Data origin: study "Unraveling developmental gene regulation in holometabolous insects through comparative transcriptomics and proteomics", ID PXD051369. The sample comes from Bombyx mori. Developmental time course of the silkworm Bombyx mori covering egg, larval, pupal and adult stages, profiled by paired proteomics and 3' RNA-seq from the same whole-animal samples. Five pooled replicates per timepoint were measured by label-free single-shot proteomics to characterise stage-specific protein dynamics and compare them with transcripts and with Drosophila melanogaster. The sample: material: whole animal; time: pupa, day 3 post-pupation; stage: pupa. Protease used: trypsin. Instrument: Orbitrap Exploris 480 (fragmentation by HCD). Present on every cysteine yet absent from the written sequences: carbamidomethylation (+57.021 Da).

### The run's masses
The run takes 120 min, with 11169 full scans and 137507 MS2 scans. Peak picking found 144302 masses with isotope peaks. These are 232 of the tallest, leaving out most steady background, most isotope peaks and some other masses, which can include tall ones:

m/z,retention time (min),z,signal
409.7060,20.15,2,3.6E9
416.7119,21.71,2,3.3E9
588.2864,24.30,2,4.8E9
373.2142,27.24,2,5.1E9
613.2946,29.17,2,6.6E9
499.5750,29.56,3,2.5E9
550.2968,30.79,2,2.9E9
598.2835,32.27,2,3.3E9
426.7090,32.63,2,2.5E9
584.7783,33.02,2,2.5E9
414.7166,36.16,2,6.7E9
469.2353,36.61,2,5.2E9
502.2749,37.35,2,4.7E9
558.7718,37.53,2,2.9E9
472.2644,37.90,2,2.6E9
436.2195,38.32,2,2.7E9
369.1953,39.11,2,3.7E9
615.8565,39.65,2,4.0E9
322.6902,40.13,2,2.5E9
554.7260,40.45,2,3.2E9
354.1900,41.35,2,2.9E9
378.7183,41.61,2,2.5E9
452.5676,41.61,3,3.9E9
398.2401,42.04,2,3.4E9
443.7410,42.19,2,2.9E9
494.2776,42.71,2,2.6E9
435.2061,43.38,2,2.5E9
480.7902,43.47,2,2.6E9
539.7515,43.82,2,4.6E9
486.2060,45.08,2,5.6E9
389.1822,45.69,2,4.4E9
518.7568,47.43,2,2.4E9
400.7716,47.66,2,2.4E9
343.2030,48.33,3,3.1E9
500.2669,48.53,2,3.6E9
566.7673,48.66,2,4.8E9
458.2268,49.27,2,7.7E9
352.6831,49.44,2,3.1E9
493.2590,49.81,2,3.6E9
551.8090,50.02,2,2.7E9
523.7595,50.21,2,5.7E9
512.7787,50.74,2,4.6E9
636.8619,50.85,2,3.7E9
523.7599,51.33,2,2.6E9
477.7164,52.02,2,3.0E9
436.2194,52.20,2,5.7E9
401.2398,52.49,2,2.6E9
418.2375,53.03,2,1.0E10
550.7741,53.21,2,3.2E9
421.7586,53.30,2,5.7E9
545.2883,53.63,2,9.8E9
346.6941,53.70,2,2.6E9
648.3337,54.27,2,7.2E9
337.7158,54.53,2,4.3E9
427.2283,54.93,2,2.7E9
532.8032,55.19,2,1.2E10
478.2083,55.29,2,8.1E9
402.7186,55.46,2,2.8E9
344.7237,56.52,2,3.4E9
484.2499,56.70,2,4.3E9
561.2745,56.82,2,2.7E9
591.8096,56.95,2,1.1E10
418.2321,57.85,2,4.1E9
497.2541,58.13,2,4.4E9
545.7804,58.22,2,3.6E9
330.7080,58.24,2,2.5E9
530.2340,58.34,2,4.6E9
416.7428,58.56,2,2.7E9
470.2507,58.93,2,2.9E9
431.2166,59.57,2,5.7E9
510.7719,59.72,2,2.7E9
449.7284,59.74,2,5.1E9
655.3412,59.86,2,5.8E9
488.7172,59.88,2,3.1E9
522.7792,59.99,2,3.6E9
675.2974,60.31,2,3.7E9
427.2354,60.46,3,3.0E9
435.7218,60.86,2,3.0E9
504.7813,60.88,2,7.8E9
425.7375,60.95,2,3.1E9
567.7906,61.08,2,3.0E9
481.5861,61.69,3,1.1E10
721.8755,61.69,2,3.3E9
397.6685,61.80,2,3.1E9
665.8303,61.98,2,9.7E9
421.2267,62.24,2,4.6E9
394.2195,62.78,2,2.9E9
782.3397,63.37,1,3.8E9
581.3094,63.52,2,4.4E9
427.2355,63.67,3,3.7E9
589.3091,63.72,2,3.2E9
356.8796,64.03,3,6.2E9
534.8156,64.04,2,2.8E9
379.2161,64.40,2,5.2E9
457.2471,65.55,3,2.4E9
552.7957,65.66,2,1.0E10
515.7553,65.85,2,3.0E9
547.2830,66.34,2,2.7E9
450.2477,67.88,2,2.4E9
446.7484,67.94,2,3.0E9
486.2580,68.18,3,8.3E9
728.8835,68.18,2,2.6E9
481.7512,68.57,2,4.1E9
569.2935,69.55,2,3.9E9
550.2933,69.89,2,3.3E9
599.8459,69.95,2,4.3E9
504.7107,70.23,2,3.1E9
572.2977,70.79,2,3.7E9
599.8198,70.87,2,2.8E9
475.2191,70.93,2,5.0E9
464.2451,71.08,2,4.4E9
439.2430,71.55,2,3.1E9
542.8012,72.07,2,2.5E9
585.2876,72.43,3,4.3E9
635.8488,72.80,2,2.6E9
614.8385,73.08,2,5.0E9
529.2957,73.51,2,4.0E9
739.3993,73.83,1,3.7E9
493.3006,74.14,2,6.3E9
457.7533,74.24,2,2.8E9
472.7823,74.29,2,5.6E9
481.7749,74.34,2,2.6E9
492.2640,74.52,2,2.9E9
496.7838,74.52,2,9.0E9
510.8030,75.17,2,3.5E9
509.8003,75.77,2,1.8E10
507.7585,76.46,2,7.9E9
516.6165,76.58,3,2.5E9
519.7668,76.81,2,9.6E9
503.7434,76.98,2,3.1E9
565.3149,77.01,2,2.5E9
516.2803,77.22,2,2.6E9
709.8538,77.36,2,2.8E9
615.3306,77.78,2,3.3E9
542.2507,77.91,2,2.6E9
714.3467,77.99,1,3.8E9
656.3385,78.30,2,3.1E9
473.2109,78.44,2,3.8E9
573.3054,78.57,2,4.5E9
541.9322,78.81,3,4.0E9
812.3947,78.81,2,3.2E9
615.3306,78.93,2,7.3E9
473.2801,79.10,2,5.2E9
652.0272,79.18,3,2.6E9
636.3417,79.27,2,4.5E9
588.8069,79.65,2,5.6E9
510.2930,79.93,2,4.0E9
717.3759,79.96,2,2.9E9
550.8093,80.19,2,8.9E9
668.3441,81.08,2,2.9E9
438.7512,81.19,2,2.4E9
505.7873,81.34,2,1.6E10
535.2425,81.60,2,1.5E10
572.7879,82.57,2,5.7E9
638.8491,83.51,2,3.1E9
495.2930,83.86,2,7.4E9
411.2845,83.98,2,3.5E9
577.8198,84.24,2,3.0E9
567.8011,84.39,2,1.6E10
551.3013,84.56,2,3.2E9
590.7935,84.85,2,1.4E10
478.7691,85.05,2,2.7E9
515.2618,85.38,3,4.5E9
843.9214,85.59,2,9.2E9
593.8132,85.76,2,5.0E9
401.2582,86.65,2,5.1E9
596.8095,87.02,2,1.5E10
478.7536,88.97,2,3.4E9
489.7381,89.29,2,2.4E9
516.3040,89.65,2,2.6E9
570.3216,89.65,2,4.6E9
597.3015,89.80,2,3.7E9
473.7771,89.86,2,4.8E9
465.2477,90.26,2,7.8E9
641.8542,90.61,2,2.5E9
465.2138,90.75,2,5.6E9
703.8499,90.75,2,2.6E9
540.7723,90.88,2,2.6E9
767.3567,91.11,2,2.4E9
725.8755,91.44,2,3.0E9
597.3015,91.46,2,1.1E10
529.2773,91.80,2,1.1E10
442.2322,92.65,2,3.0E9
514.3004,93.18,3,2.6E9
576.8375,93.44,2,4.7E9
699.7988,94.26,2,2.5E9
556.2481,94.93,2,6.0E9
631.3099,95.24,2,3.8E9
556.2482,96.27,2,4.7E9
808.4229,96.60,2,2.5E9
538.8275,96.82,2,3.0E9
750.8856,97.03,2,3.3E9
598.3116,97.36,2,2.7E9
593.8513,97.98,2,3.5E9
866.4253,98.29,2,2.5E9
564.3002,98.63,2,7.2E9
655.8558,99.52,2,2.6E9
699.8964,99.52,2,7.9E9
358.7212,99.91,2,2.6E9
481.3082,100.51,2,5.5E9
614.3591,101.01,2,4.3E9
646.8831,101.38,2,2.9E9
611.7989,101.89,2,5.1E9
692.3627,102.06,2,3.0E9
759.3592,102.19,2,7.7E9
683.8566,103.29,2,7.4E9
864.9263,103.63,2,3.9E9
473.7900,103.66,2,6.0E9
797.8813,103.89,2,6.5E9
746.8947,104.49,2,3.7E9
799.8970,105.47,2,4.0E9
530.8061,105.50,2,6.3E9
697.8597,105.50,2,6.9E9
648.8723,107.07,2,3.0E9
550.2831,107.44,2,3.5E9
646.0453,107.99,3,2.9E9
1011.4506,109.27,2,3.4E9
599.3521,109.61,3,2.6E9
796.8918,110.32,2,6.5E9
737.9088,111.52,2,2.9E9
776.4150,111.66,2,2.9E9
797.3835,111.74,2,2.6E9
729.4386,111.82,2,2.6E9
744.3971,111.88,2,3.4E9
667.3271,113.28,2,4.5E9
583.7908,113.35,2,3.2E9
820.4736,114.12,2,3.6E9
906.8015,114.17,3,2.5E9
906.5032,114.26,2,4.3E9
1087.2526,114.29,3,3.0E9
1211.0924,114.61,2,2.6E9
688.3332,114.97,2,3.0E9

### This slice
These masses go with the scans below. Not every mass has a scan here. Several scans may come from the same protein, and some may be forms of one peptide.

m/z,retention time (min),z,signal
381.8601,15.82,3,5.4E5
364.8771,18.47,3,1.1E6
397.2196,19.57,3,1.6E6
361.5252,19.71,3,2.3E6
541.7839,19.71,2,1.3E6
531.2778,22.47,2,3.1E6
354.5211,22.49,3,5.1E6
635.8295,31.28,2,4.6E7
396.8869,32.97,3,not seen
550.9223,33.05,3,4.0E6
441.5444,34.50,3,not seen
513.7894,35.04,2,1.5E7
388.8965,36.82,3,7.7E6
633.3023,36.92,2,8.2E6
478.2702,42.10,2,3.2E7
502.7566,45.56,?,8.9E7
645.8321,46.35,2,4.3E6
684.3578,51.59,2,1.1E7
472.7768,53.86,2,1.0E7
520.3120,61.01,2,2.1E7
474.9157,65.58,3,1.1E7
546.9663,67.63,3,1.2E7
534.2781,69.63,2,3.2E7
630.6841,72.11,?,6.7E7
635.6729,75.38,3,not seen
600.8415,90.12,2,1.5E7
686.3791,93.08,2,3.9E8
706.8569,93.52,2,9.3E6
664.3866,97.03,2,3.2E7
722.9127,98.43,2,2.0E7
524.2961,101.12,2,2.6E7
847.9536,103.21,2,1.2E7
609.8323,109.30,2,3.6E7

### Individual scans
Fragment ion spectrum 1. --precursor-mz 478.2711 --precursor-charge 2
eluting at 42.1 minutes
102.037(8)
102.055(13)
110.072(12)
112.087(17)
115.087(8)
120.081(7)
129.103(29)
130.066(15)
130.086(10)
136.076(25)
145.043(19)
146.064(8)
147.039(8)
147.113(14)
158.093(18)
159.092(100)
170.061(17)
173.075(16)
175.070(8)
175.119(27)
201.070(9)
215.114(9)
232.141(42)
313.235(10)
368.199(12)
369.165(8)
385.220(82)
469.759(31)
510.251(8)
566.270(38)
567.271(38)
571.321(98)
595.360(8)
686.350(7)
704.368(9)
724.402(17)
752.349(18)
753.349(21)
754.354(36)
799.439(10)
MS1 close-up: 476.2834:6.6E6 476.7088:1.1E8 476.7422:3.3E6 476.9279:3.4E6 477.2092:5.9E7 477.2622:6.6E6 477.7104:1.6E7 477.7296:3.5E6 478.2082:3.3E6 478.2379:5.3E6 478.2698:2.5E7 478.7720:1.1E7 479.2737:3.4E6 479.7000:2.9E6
Putative peptide: RLDPLEGR
P(correct): 99%
Source protein: ZU5 domain-containing protein (A0A8R2M8G5)
Explained peaks: 102.055: imm(E), 112.087: imm(R-NH3), 158.093: y_1-NH3, 175.119: y_1, 215.114: y_2-NH3, 232.141: y_2, 385.220: b_3, 469.759: parent-NH3^2, 571.321: y_5, 595.360: b_5, 686.350: y_6, 724.402: b_6, 799.439: y_7

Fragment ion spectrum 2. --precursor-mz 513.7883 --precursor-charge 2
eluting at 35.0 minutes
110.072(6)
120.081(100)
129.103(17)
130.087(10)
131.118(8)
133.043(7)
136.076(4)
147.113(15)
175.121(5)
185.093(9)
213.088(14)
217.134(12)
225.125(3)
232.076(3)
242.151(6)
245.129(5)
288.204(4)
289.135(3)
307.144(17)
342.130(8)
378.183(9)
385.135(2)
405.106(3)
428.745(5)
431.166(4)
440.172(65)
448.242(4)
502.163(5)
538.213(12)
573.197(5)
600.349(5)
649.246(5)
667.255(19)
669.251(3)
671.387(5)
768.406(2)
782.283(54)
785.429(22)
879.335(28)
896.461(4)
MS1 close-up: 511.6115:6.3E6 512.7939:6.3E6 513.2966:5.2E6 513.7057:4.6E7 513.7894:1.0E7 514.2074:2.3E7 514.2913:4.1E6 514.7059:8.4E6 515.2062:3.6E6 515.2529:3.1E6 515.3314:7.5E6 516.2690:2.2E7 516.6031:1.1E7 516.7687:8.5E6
Putative peptide: IQNASPIQR
P(correct): 90%
Source protein: Chitin-binding type-2 domain-containing protein (A0A8R2GAW5)
Explained peaks: 175.121: y_1, 225.125: b_2-NH3, 242.151: b_2, 448.242: y_8-H2O^2, 600.349: y_5, 671.387: y_6, 768.406: y_7-NH3, 785.429: y_7, 896.461: y_8-NH3
Probable co-eluting peptide: FPDECACK, charge 2, m/z 513.71; its peaks: 147.113: y_1, 245.129: b_2, 307.144: y_2, 378.183: y_3, 538.213: y_4, 667.255: y_5, 782.283: y_6, 879.335: y_7

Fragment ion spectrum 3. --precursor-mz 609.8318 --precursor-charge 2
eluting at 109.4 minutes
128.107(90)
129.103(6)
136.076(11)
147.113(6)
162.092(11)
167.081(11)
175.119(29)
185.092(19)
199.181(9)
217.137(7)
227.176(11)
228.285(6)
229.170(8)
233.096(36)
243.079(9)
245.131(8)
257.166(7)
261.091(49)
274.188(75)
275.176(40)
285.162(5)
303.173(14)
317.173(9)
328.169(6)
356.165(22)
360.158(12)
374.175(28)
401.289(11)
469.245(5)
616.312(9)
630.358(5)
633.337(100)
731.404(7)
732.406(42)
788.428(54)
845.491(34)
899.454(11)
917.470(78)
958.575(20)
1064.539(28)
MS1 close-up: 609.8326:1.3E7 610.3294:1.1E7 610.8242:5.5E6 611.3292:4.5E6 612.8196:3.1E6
Putative peptide: EMLLVPFDVR
P(correct): 99%
Source protein: ZU5 domain-containing protein (A0A8R2M8G5)
Explained peaks: 175.119: y_1, 199.181: int LL-CO, 217.137: int ML-CO, 227.176: int LL, 233.096: a_2, 243.079: b_2-H2O, 245.131: int ML, 261.091: b_2, 274.188: y_2, 317.173: y_5^2, 356.165: b_3-H2O, 360.158: int PFD, 374.175: b_3, 469.245: b_4-H2O, 616.312: y_5-NH3, 633.337: y_5, 732.406: y_6, 845.491: y_7, 958.575: y_8

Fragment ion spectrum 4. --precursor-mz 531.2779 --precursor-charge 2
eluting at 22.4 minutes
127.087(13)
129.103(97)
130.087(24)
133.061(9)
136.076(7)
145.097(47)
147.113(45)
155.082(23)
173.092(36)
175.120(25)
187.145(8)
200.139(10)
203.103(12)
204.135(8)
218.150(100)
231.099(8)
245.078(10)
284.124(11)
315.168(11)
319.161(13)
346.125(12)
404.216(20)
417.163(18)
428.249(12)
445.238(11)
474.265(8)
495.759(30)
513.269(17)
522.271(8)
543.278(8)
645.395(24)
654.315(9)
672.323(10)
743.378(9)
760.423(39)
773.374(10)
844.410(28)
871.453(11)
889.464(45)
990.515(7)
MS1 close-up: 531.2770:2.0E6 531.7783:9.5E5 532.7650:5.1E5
Putative peptide: ATEDLKADAK
P(correct): 99%
Source protein: ZU5 domain-containing protein (A0A8R2M8G5)
Explained peaks: 129.103: y_1-H2O, 130.087: y_1-NH3, 145.097: a_2, 147.113: y_1, 155.082: b_2-H2O, 173.092: b_2, 200.139: y_2-H2O, 203.103: int TE-CO, 218.150: y_2, 231.099: int TE, 245.078: int ED, 284.124: b_3-H2O, 315.168: y_3-H2O, 346.125: int TED, 404.216: y_4, 417.163: b_4, 428.249: int DLKA, 445.238: y_8^2, 495.759: y_9^2, 522.271: parent-H2O^2, 645.395: y_6, 760.423: y_7, 844.410: b_8, 871.453: y_8-H2O, 889.464: y_8, 990.515: y_9

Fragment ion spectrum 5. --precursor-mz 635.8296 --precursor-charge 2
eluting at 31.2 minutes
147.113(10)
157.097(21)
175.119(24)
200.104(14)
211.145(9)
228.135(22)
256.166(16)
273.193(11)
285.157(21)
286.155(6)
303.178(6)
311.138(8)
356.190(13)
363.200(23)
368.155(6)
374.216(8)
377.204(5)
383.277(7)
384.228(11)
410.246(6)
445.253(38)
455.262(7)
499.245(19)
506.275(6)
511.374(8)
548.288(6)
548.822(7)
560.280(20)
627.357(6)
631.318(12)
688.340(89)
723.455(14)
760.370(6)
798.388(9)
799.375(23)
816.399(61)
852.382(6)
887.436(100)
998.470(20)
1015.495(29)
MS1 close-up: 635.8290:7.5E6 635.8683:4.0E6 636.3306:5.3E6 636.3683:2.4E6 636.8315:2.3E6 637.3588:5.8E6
Putative peptide: VGVQAQGADAAQR
P(correct): 99%
Source protein: ZU5 domain-containing protein (A0A8R2M8G5)
Explained peaks: 157.097: b_2, 175.119: y_1, 200.104: int QA, 228.135: int VQ, 256.166: b_3, 285.157: int GVQ, 286.155: y_2-NH3, 303.178: y_2, 374.216: y_3, 384.228: b_4, 445.253: y_4, 455.262: b_5, 499.245: y_10-H2O^2, 560.280: y_5, 631.318: y_6, 688.340: y_7, 798.388: y_8-H2O, 799.375: y_8-NH3, 816.399: y_8, 887.436: y_9, 998.470: y_10-NH3, 1015.495: y_10
Probable co-eluting peptide: RIIKPDQCIK, charge 2, m/z 635.87; its peaks: 147.113: y_1, 383.277: b_3, 511.374: b_4, 548.288: y_4, 723.455: b_6, 760.370: y_6

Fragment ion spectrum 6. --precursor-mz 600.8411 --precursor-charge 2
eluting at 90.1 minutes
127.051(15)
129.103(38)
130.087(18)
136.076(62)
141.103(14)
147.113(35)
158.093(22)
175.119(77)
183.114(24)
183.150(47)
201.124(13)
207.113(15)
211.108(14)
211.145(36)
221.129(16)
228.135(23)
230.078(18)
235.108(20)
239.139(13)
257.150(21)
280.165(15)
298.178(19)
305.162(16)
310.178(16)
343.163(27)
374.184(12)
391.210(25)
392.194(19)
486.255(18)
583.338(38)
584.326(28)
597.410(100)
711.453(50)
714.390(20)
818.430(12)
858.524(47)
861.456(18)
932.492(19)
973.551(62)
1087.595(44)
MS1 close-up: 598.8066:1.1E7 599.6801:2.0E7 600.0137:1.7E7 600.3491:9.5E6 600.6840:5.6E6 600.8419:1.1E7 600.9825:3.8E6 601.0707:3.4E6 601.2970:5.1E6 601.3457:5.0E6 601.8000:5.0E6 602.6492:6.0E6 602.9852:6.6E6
Putative peptide: INDFNPLLVR
P(correct): 99%
Source protein: Chitin-binding type-2 domain-containing protein (A0A8R2GAW5)
Explained peaks: 158.093: y_1-NH3, 175.119: y_1, 183.150: int PL-CO, 211.108: b_2-NH3, 211.145: int PL, 228.135: b_2, 230.078: int ND, 343.163: b_3, 597.410: y_5, 711.453: y_6, 858.524: y_7, 973.551: y_8, 1087.595: y_9

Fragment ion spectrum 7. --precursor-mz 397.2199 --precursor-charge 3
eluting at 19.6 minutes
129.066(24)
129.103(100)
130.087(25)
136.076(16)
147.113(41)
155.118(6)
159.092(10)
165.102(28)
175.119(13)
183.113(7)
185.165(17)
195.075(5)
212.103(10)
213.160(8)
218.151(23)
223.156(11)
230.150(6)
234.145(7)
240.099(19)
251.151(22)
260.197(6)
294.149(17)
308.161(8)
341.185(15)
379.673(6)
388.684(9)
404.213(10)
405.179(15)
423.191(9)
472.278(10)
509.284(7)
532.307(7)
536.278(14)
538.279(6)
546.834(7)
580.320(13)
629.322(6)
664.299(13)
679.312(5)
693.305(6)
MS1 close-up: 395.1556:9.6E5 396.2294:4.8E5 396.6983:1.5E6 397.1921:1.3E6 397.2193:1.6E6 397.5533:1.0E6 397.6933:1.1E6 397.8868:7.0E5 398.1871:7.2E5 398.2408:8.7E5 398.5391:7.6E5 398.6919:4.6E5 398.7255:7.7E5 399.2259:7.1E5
Compared with scan 4, this peptide measures about 128.10 Da heavier. Recurring here: scan 4's y_1, y_2 and y_4.
Putative peptide: KATEDLKADAK
P(correct): 90%
Source protein: ZU5 domain-containing protein (A0A8R2M8G5)
Explained peaks: 129.103: y_1-H2O, 130.087: y_1-NH3, 147.113: y_1, 183.113: b_2-NH3, 218.151: y_2, 404.213: y_4, 532.307: y_5

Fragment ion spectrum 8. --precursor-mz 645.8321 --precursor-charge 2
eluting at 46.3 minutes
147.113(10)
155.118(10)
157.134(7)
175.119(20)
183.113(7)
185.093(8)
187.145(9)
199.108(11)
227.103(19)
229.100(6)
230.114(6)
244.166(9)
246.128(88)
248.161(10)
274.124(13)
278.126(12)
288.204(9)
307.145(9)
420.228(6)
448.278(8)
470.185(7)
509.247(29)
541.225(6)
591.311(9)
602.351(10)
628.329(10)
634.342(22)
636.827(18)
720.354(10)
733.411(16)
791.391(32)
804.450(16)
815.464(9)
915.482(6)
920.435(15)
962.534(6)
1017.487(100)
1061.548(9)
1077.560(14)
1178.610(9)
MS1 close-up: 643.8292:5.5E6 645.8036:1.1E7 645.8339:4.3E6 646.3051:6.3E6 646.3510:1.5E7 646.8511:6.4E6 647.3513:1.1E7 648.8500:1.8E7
Putative peptide: QTEQAVADSLTK
P(correct): 99%
Source protein: ZU5 domain-containing protein (A0A8R2M8G5)
Explained peaks: 147.113: y_1, 230.114: b_2, 248.161: y_2, 448.278: y_4, 470.185: b_4-NH3, 541.225: b_5-NH3, 634.342: y_6, 636.827: parent-H2O^2, 733.411: y_7, 804.450: y_8, 915.482: y_9-NH3, 1061.548: y_10
Probable co-eluting peptide: ITDFNVTEKPK, charge 2, m/z 646.35; its peaks: 244.166: y_2, 602.351: y_5, 791.391: b_7, 815.464: y_7, 920.435: b_8, 962.534: y_8, 1077.560: y_9, 1178.610: y_10

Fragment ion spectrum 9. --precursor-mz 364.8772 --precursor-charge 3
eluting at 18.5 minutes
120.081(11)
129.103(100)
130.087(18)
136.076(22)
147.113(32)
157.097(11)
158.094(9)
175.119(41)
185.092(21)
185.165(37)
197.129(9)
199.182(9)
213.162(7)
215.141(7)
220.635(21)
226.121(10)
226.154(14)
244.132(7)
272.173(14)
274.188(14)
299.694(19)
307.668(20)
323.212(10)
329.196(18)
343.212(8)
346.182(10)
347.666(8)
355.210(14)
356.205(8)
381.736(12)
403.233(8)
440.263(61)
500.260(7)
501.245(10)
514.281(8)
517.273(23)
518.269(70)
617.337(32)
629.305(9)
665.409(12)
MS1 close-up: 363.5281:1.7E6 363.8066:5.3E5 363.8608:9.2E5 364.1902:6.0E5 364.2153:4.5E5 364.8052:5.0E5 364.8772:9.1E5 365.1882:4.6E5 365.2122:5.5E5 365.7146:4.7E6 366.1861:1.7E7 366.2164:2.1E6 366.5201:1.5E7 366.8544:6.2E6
Putative peptide: DKSPPKPAPR
P(correct): 98%
Source protein: ZU5 domain-containing protein (A0A8R2M8G5)
Explained peaks: 158.094: y_1-NH3, 175.119: y_1, 220.635: y_4^2, 226.121: b_2-H2O, 244.132: b_2, 272.173: y_2, 343.212: y_3, 381.736: y_7^2, 440.263: y_4, 665.409: y_6

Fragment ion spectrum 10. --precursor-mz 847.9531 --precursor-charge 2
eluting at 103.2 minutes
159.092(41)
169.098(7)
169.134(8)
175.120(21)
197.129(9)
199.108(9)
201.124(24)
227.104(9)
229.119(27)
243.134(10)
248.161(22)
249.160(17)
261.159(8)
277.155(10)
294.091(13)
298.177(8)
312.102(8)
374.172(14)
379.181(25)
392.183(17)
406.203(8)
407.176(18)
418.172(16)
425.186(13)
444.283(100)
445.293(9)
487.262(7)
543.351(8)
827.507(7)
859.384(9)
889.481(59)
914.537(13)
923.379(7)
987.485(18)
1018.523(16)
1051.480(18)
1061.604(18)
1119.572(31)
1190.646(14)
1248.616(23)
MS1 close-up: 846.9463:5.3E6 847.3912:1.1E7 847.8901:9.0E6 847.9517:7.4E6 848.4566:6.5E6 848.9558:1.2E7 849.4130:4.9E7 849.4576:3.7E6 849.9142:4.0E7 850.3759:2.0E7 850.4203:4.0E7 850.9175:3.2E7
Putative peptide: EVYLEFSGNLVPVTK
P(correct): 99%
Source protein: ZU5 domain-containing protein (A0A8R2M8G5)
Explained peaks: 201.124: a_2, 229.119: b_2, 248.161: y_2, 298.177: int PVT, 374.172: b_3-H2O, 392.183: b_3, 444.283: y_4, 487.262: b_4-H2O, 543.351: y_5, 827.507: y_8, 914.537: y_9, 1061.604: y_10, 1190.646: y_11

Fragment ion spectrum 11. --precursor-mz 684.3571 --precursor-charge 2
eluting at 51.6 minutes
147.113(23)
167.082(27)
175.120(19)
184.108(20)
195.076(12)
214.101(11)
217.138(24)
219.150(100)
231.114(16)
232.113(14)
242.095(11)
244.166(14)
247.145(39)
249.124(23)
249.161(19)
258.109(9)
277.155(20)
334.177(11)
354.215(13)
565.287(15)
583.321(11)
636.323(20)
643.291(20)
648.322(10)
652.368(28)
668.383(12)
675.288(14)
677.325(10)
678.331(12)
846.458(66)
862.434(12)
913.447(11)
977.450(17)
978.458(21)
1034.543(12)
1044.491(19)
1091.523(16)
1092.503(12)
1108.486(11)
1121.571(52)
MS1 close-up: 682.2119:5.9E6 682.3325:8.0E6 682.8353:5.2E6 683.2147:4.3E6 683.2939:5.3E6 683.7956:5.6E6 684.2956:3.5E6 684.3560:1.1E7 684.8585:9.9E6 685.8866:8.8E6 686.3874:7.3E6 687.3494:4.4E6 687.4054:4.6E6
Putative peptide: FVSSTPIASTTEK
P(correct): 99%
Source protein: Chitin-binding type-2 domain-containing protein (A0A8R2GAW5)
Explained peaks: 147.113: y_1, 219.150: a_2, 247.145: b_2, 334.177: b_3, 565.287: y_5, 636.323: y_6, 846.458: y_8, 1034.543: y_10, 1121.571: y_11

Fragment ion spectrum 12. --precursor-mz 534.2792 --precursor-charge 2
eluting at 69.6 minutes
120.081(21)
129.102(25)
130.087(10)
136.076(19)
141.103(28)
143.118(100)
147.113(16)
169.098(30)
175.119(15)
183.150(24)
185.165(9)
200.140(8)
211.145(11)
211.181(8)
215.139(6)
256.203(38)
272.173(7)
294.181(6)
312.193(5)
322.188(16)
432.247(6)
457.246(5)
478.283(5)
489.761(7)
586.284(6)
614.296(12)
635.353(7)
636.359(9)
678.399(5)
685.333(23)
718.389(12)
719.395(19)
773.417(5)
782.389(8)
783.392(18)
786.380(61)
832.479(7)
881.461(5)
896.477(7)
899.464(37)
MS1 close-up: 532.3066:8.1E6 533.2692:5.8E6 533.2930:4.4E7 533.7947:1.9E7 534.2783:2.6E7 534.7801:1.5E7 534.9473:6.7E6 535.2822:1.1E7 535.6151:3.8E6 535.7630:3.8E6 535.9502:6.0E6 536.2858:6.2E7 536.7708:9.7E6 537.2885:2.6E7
Putative peptide: APLTAYEFR
P(correct): 99%
Source protein: Chitin-binding type-2 domain-containing protein (A0A8R2GAW5)
Explained peaks: 120.081: imm(F), 136.076: imm(Y), 141.103: a_2, 169.098: b_2, 175.119: y_1, 183.150: int PL-CO, 211.145: int PL, 215.139: int LT, 294.181: int PLT-H2O, 312.193: int PLT, 322.188: y_2, 489.761: y_8-H2O^2, 614.296: y_4, 685.333: y_5, 786.380: y_6, 881.461: y_7-H2O, 899.464: y_7

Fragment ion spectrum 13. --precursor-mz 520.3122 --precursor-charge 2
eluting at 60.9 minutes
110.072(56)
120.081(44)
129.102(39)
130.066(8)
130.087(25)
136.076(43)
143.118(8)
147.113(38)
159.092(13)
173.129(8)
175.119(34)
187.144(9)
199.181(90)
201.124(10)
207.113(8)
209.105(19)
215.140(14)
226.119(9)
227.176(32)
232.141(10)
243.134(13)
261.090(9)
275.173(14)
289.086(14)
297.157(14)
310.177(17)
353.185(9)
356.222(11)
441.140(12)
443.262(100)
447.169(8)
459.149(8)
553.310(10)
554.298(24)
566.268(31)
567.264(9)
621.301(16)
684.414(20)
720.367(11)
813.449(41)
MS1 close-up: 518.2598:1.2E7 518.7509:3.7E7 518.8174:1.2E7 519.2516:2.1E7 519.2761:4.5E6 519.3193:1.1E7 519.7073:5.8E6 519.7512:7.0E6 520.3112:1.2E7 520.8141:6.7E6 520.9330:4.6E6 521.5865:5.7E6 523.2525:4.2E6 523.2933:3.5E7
Putative peptide: LLELQPAGAK
P(correct): 99%
Source protein: ZU5 domain-containing protein (A0A8R2M8G5)
Explained peaks: 129.102: y_1-H2O, 130.087: y_1-NH3, 147.113: y_1, 199.181: a_2, 201.124: y_2-NH3, 215.140: int LE-CO, 226.119: int QP, 227.176: b_2, 243.134: int LE, 275.173: y_3, 297.157: int QPA, 356.222: b_3, 443.262: y_5, 554.298: y_6-NH3, 813.449: y_8

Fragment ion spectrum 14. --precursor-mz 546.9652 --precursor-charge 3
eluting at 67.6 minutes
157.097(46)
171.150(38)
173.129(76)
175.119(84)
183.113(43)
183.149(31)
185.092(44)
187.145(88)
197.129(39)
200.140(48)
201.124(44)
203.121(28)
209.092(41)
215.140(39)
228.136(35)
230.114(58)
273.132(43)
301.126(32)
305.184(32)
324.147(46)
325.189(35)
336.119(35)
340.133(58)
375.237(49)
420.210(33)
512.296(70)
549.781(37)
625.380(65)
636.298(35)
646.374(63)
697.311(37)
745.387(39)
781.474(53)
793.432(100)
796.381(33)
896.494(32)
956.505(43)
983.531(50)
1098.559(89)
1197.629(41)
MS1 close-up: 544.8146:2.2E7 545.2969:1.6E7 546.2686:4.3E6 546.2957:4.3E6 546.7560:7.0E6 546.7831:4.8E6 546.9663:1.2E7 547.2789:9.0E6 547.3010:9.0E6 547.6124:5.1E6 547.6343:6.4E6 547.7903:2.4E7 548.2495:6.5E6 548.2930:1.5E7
Putative peptide: ITQVVDSDGVIHSIR
P(correct): 99%
Source protein: Chitin-binding type-2 domain-containing protein (A0A8R2GAW5)
Explained peaks: 175.119: y_1, 187.145: a_2, 197.129: b_2-H2O, 215.140: b_2, 325.189: b_3-H2O, 375.237: y_3, 512.296: y_4, 549.781: y_10^2, 625.380: y_5, 781.474: y_7, 896.494: y_8, 983.531: y_9, 1098.559: y_10, 1197.629: y_11

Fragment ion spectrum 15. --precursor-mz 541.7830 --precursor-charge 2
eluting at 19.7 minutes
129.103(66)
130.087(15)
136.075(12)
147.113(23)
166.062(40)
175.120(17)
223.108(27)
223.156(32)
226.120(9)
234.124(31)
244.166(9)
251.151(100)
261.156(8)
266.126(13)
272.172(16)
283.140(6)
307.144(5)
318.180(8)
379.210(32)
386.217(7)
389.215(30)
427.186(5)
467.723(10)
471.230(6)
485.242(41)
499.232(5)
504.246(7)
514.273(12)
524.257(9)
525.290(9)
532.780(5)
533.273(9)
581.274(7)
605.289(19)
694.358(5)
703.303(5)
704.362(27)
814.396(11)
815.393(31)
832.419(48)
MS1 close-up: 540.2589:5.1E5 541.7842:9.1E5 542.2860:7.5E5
Putative peptide: LHQVTDAGNK
P(correct): 99%
Source protein: ZU5 domain-containing protein (A0A8R2M8G5)
Explained peaks: 129.103: y_1-H2O, 130.087: y_1-NH3, 147.113: y_1, 223.156: a_2, 251.151: b_2, 261.156: y_2, 266.126: int HQ, 318.180: y_3, 379.210: b_3, 389.215: y_4, 485.242: y_9^2, 504.246: y_5, 532.780: parent-H2O^2, 533.273: parent-NH3^2, 605.289: y_6, 694.358: b_6, 704.362: y_7, 815.393: y_8-NH3, 832.419: y_8

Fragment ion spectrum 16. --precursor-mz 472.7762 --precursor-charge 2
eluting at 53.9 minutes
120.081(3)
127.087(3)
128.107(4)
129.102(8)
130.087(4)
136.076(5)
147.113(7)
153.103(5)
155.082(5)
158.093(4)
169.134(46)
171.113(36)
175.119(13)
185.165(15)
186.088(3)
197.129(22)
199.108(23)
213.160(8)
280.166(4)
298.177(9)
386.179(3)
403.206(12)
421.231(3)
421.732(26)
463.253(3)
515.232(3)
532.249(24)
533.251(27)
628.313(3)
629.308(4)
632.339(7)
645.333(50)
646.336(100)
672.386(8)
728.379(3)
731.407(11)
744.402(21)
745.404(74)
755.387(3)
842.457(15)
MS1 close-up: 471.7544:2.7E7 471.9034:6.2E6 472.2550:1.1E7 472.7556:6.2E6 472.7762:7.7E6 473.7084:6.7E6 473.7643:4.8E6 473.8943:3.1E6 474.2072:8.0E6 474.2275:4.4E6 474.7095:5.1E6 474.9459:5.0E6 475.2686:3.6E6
Putative peptide: unassigned

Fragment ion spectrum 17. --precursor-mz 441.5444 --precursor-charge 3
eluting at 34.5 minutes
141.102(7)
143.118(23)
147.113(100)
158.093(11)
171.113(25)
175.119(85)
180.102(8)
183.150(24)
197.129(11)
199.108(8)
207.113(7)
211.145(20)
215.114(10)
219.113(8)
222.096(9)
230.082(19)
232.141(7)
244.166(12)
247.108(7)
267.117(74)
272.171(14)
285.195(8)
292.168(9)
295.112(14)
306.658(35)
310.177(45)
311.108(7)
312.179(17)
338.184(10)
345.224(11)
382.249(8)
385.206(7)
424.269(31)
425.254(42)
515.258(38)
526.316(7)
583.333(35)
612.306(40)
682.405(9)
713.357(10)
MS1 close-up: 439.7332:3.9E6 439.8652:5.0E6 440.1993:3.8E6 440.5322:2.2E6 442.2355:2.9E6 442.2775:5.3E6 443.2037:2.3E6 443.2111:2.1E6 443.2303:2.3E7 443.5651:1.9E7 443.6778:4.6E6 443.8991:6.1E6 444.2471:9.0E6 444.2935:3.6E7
Putative peptide: YM(ox)NSEVGTLHR
P(correct): 99%
Source protein: ZU5 domain-containing protein (A0A8R2M8G5)
Explained peaks: 158.093: y_1-NH3, 175.119: y_1, 247.108: b_2-CH4SO, 292.168: y_5^2, 311.108: b_2, 312.179: y_2, 425.254: y_3, 526.316: y_4, 583.333: y_5, 682.405: y_6

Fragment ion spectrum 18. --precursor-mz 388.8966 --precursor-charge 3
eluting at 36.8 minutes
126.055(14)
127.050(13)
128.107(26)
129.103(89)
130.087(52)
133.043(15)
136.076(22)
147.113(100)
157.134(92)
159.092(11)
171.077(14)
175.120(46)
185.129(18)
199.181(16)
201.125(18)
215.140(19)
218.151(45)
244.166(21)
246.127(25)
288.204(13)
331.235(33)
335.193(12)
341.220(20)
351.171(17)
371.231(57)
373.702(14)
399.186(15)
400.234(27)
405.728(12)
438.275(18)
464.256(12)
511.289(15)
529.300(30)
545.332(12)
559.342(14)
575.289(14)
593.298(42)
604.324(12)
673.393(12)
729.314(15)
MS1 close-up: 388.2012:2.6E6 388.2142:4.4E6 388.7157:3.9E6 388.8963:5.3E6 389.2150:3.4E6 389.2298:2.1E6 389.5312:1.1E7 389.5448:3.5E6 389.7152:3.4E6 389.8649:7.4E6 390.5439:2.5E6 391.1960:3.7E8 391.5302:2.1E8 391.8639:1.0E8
Putative peptide: LLQHGAPITSK
P(correct): 99%
Source protein: ZU5 domain-containing protein (A0A8R2M8G5)
Explained peaks: 129.103: y_1-H2O, 130.087: y_1-NH3, 147.113: y_1, 199.181: a_2, 335.193: y_3, 405.728: y_8^2, 545.332: y_5, 673.393: y_7

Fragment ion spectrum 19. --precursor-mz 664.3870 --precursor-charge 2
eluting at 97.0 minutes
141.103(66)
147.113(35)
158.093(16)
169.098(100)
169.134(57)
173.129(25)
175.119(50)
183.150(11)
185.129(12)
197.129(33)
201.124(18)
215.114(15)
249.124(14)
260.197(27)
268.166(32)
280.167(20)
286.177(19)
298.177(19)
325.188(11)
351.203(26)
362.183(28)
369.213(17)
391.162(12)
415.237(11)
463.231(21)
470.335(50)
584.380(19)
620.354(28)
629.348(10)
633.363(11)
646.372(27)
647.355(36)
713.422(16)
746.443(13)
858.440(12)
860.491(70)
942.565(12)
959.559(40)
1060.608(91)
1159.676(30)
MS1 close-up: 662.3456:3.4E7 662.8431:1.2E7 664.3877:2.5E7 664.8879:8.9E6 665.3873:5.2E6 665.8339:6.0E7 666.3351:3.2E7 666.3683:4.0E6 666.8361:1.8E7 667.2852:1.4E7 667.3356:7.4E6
Putative peptide: APVTVFENPILK
P(correct): 99%
Source protein: Chitin-binding type-2 domain-containing protein (A0A8R2GAW5)
Explained peaks: 141.103: a_2, 147.113: y_1, 169.098: b_2, 169.134: int PV-CO, 173.129: int VT-CO, 197.129: int PV, 201.124: int VT, 260.197: y_2, 268.166: b_3, 280.167: int PVT-H2O, 298.177: int PVT, 325.188: int NPI, 351.203: b_4-H2O, 369.213: b_4, 391.162: int FEN, 470.335: y_4, 584.380: y_5, 620.354: y_11-NH3^2, 713.422: y_6, 858.440: b_8, 860.491: y_7, 959.559: y_8, 1060.608: y_9, 1159.676: y_10

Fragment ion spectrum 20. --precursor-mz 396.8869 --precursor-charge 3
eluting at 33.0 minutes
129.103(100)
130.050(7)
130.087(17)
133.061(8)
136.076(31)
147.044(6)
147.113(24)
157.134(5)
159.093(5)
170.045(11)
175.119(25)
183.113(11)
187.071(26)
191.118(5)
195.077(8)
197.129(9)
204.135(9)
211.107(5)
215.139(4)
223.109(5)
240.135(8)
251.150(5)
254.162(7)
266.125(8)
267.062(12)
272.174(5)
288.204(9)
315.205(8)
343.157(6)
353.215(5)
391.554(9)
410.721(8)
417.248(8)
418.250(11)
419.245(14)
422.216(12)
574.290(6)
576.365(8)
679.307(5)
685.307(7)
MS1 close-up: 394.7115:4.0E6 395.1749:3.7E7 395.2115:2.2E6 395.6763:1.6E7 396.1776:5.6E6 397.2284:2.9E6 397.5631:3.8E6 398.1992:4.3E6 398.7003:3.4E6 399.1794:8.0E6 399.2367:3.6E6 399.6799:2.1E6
Putative peptide: EKIEDEIKGK
P(correct): 50%
Source protein: ZU5 domain-containing protein (A0A8R2M8G5), if the peptide is right
Explained peaks: 129.103: y_1-H2O, 130.087: y_1-NH3, 147.113: y_1, 204.135: y_2, 240.135: b_2-H2O, 315.205: y_3-NH3, 353.215: b_3-H2O

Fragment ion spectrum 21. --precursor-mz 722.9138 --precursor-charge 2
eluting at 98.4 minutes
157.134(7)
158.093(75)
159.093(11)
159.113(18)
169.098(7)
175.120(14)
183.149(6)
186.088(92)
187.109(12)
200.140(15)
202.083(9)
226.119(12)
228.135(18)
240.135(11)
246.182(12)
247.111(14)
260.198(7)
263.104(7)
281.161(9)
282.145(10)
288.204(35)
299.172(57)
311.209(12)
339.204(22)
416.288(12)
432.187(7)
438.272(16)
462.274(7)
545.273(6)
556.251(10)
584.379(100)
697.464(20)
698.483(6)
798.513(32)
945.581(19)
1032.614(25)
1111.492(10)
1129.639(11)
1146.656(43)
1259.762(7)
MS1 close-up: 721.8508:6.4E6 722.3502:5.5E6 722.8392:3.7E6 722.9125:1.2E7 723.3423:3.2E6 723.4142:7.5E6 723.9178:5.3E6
Putative peptide: NAINSFTLPAGIVK
P(correct): 99%
Source protein: ZU5 domain-containing protein (A0A8R2M8G5)
Explained peaks: 158.093: a_2, 169.098: int PA, 186.088: b_2, 200.140: int IN-CO, 202.083: int NS, 226.119: int PAG, 228.135: int IN, 246.182: y_2, 281.161: b_3-H2O, 282.145: b_3-NH3, 299.172: b_3, 339.204: int LPAG, 416.288: y_4, 438.272: int PAGIV, 584.379: y_6, 697.464: y_7, 798.513: y_8, 945.581: y_9, 1032.614: y_10, 1129.639: y_11-NH3, 1146.656: y_11

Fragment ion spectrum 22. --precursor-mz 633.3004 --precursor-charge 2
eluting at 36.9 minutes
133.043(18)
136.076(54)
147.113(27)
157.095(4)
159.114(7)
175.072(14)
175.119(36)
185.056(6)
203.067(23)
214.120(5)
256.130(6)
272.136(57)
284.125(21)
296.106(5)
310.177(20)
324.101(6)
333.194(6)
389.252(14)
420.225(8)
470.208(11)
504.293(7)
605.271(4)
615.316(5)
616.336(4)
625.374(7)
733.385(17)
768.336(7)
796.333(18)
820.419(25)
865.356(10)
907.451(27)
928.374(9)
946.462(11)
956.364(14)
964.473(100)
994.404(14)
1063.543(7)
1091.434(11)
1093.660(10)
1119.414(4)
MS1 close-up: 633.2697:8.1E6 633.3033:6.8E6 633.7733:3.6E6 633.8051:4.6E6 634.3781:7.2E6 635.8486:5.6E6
Putative peptide: DSVGSSTQDTLR
P(correct): 99%
Source protein: ZU5 domain-containing protein (A0A8R2M8G5)
Explained peaks: 175.072: a_2, 175.119: y_1, 185.056: b_2-H2O, 203.067: b_2, 284.125: b_3-H2O, 389.252: y_3, 615.316: y_5-NH3, 733.385: y_6, 820.419: y_7, 907.451: y_8, 946.462: y_9-H2O, 964.473: y_9, 1063.543: y_10

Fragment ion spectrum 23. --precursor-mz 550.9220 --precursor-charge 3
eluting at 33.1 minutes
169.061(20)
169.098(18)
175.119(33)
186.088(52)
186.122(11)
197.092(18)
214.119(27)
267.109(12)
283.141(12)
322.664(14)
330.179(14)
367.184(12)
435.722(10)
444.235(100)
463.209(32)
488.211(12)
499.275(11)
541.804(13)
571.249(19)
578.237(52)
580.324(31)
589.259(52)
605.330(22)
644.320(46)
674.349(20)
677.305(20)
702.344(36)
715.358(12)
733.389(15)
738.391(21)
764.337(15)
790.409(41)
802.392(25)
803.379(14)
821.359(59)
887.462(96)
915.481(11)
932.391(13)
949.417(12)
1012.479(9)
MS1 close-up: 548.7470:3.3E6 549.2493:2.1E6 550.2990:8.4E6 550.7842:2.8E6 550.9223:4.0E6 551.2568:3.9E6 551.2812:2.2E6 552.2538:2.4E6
Putative peptide: SRDETLQGSVDCQR
P(correct): 99%
Source protein: Chitin-binding type-2 domain-containing protein (A0A8R2GAW5)
Explained peaks: 175.119: y_1, 463.209: y_3, 488.211: b_4, 571.249: b_5-H2O, 578.237: y_4, 589.259: b_5, 674.349: a_6, 677.305: y_5, 702.344: b_6, 764.337: y_6, 821.359: y_7, 932.391: y_8-NH3, 949.417: y_8

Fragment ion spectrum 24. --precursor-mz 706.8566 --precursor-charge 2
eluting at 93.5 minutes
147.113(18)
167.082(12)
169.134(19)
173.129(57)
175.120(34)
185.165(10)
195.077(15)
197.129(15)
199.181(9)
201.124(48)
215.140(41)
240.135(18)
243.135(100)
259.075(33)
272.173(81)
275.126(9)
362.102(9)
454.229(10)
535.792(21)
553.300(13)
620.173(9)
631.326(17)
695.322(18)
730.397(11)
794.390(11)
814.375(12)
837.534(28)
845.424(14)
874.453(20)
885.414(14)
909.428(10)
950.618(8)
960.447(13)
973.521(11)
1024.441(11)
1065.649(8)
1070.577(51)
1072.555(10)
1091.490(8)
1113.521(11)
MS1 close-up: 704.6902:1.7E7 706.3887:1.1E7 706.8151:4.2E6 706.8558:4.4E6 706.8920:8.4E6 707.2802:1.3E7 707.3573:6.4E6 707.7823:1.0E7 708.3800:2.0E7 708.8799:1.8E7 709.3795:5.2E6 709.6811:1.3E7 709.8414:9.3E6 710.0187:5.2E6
Putative peptide: SLVDLAYTYDPR
P(correct): 99%
Source protein: DnaJ homolog subfamily C member 2 (101746621, H6VTR3)
Explained peaks: 173.129: a_2, 175.120: y_1, 201.124: b_2, 272.173: y_2, 814.375: y_6, 885.414: y_7, 1113.521: y_9

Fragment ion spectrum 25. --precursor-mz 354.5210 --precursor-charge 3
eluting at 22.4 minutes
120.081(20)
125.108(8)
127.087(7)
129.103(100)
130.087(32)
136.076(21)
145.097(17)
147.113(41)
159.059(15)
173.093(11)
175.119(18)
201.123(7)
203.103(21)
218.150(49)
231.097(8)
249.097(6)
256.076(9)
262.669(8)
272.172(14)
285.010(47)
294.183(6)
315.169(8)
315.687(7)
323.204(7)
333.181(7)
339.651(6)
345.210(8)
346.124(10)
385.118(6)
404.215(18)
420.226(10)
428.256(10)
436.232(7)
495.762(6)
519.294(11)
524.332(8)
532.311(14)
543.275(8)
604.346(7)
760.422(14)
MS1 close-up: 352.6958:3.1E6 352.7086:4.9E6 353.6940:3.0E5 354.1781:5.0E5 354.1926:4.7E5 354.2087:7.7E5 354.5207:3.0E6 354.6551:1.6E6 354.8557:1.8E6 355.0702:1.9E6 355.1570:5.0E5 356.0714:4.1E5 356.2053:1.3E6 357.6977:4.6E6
Same neutral mass as scan 4, at another charge and at about the same time. The peaks in common include that scan's b_2, y_1, y_2, y_4, y_7 and y_9^2.
Putative peptide: ATEDLKADAK
P(correct): 99%
Source protein: ZU5 domain-containing protein (A0A8R2M8G5)
Explained peaks: 129.103: y_1-H2O, 130.087: y_1-NH3, 145.097: a_2, 147.113: y_1, 173.093: b_2, 201.123: y_2-NH3, 218.150: y_2, 315.169: y_3-H2O, 323.204: y_6^2, 333.181: y_3, 346.124: int TED, 404.215: y_4, 436.232: y_8-H2O^2, 495.762: y_9^2, 532.311: y_5, 760.422: y_7

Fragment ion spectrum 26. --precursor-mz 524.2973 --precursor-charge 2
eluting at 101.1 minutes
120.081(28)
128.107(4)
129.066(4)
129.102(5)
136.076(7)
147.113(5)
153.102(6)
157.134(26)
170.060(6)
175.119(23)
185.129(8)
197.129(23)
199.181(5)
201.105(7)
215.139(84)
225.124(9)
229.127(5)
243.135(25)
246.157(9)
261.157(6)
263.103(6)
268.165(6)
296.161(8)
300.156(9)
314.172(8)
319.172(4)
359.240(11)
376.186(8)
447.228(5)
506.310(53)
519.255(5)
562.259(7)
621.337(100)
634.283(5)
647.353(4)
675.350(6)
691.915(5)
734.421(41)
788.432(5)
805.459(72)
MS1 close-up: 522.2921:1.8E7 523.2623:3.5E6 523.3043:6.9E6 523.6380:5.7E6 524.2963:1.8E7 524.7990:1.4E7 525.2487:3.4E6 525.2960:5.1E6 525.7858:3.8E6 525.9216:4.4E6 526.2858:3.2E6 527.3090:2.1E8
Putative peptide: ELAIDFLAR
P(correct): 99%
Source protein: ZU5 domain-containing protein (A0A8R2M8G5)
Explained peaks: 120.081: imm(F), 157.134: int LA-CO, 175.119: y_1, 185.129: int LA, 215.139: a_2, 225.124: b_2-H2O, 243.135: b_2, 246.157: y_2, 263.103: int DF, 296.161: b_3-H2O, 300.156: int AID, 314.172: b_3, 359.240: y_3, 376.186: int IDF, 447.228: int AIDF, 506.310: y_4, 621.337: y_5, 734.421: y_6, 788.432: y_7-NH3, 805.459: y_7

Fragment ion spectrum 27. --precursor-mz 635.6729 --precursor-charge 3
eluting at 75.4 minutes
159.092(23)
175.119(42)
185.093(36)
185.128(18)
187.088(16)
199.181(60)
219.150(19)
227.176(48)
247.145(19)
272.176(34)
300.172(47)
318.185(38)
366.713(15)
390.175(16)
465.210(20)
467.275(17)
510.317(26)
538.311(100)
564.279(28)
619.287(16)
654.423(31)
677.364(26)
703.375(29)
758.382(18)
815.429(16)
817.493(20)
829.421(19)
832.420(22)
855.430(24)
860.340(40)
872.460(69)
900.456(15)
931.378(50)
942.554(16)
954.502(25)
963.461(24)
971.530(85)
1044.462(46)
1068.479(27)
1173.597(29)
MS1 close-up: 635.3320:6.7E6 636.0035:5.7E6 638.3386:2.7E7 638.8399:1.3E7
Putative peptide: RAPAAAPPPLMEGEALASR
P(correct): 90%
Source protein: ZU5 domain-containing protein (A0A8R2M8G5)
Explained peaks: 175.119: y_1, 318.185: b_7^2, 366.713: b_8^2, 467.275: b_5, 510.317: a_6, 538.311: b_6, 703.375: y_7, 832.420: y_8, 942.554: b_10, 963.461: y_9, 1173.597: y_11

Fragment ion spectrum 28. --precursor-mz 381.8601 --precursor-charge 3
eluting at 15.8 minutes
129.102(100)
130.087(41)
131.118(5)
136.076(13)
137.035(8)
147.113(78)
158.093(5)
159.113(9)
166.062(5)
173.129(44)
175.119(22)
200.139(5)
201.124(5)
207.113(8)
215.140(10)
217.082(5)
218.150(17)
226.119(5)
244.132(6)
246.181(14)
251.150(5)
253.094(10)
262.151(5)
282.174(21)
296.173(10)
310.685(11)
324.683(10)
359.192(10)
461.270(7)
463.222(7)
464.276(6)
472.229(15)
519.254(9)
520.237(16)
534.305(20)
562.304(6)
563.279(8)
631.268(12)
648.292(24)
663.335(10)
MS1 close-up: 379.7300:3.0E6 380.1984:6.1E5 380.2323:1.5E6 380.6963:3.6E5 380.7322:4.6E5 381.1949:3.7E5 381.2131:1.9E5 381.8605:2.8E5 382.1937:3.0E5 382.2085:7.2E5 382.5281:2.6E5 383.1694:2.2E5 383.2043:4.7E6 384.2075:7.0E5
Putative peptide: SLHDETDKAK
P(correct): 70%
Source protein: ZU5 domain-containing protein (A0A8R2M8G5), if the peptide is right
Explained peaks: 129.102: y_1-H2O, 130.087: y_1-NH3, 147.113: y_1, 173.129: a_2, 200.139: y_2-H2O, 201.124: b_2, 218.150: y_2, 461.270: y_4, 463.222: y_8-H2O^2, 472.229: y_8^2

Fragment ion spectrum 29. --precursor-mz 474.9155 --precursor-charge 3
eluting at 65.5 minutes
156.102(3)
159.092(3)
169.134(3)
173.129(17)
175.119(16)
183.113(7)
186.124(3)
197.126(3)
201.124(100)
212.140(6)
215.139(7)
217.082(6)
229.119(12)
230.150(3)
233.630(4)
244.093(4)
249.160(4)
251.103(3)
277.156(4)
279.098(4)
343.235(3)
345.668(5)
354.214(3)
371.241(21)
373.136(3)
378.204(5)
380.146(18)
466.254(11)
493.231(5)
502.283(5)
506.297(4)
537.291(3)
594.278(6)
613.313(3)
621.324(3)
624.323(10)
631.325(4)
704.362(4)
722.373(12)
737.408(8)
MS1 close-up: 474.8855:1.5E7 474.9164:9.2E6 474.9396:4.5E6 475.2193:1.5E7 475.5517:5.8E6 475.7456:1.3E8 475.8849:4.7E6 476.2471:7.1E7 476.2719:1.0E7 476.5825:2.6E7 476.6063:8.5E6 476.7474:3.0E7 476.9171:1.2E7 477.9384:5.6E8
Putative peptide: SLENEILSAPGHR
P(correct): 99%
Source protein: Chitin-binding type-2 domain-containing protein (A0A8R2GAW5)
Explained peaks: 173.129: a_2, 175.119: y_1, 183.113: b_2-H2O, 201.124: b_2, 233.630: y_4^2, 244.093: int EN, 373.136: int ENE, 466.254: y_4, 537.291: y_5, 624.323: y_6, 737.408: y_7

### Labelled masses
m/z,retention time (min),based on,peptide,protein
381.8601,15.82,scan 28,SLHDETDKAK (uncertain),"ZU5 domain-containing protein (A0A8R2M8G5), if the peptide is right"
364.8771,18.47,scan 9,DKSPPKPAPR,ZU5 domain-containing protein (A0A8R2M8G5)
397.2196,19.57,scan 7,KATEDLKADAK,ZU5 domain-containing protein (A0A8R2M8G5)
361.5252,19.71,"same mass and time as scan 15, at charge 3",LHQVTDAGNK,ZU5 domain-containing protein (A0A8R2M8G5)
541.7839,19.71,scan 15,LHQVTDAGNK,ZU5 domain-containing protein (A0A8R2M8G5)
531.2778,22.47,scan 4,ATEDLKADAK,ZU5 domain-containing protein (A0A8R2M8G5)
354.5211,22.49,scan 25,ATEDLKADAK,ZU5 domain-containing protein (A0A8R2M8G5)
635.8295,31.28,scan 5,VGVQAQGADAAQR,ZU5 domain-containing protein (A0A8R2M8G5)
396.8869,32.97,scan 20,EKIEDEIKGK (uncertain),"ZU5 domain-containing protein (A0A8R2M8G5), if the peptide is right"
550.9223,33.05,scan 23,SRDETLQGSVDCQR,Chitin-binding type-2 domain-containing protein (A0A8R2GAW5)
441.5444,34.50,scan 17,YM(ox)NSEVGTLHR,ZU5 domain-containing protein (A0A8R2M8G5)
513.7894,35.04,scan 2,IQNASPIQR,Chitin-binding type-2 domain-containing protein (A0A8R2GAW5)
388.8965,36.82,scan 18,LLQHGAPITSK,ZU5 domain-containing protein (A0A8R2M8G5)
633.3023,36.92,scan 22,DSVGSSTQDTLR,ZU5 domain-containing protein (A0A8R2M8G5)
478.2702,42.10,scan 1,RLDPLEGR,ZU5 domain-containing protein (A0A8R2M8G5)
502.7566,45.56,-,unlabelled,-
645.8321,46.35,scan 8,QTEQAVADSLTK,ZU5 domain-containing protein (A0A8R2M8G5)
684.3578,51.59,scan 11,FVSSTPIASTTEK,Chitin-binding type-2 domain-containing protein (A0A8R2GAW5)
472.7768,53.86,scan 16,unlabelled,-
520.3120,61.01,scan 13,LLELQPAGAK,ZU5 domain-containing protein (A0A8R2M8G5)
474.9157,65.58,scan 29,SLENEILSAPGHR,Chitin-binding type-2 domain-containing protein (A0A8R2GAW5)
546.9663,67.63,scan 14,ITQVVDSDGVIHSIR,Chitin-binding type-2 domain-containing protein (A0A8R2GAW5)
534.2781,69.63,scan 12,APLTAYEFR,Chitin-binding type-2 domain-containing protein (A0A8R2GAW5)
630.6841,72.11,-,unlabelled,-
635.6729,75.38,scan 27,RAPAAAPPPLMEGEALASR,ZU5 domain-containing protein (A0A8R2M8G5)
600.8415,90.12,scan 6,INDFNPLLVR,Chitin-binding type-2 domain-containing protein (A0A8R2GAW5)
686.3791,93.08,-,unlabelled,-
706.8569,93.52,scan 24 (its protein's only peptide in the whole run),SLVDLAYTYDPR,DnaJ homolog subfamily C member 2 (H6VTR3) (rests on one peptide)
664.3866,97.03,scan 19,APVTVFENPILK,Chitin-binding type-2 domain-containing protein (A0A8R2GAW5)
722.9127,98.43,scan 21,NAINSFTLPAGIVK,ZU5 domain-containing protein (A0A8R2M8G5)
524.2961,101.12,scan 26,ELAIDFLAR,ZU5 domain-containing protein (A0A8R2M8G5)
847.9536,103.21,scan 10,EVYLEFSGNLVPVTK,ZU5 domain-containing protein (A0A8R2M8G5)
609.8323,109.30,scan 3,EMLLVPFDVR,ZU5 domain-containing protein (A0A8R2M8G5)

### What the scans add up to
- Scans 1, 3, 4, 5, 7, 8, 9, 10, 13, 15, 17, 18, 21, 22, 25, 26 and 27: 16 peptides of ZU5 domain-containing protein (A0A8R2M8G5). These scans cover residues 316-326, 868-878, 956-984, 1109-1121, 1231-1240, 1247-1254, 1291-1305, 1521-1530, 1712-1721, 1750-1763, 1770-1778, 1881-1891, 2373-2384 and 2472-2483 of its 2540 residues. Scans 20 and 28 may belong here too.
- Scans 2, 6, 11, 12, 14, 19, 23 and 29: 8 peptides of Chitin-binding type-2 domain-containing protein (A0A8R2GAW5). These scans cover residues 328-340, 352-366, 476-484, 1294-1305, 1821-1829, 2029-2038, 2137-2149 and 2204-2217 of its 2281 residues.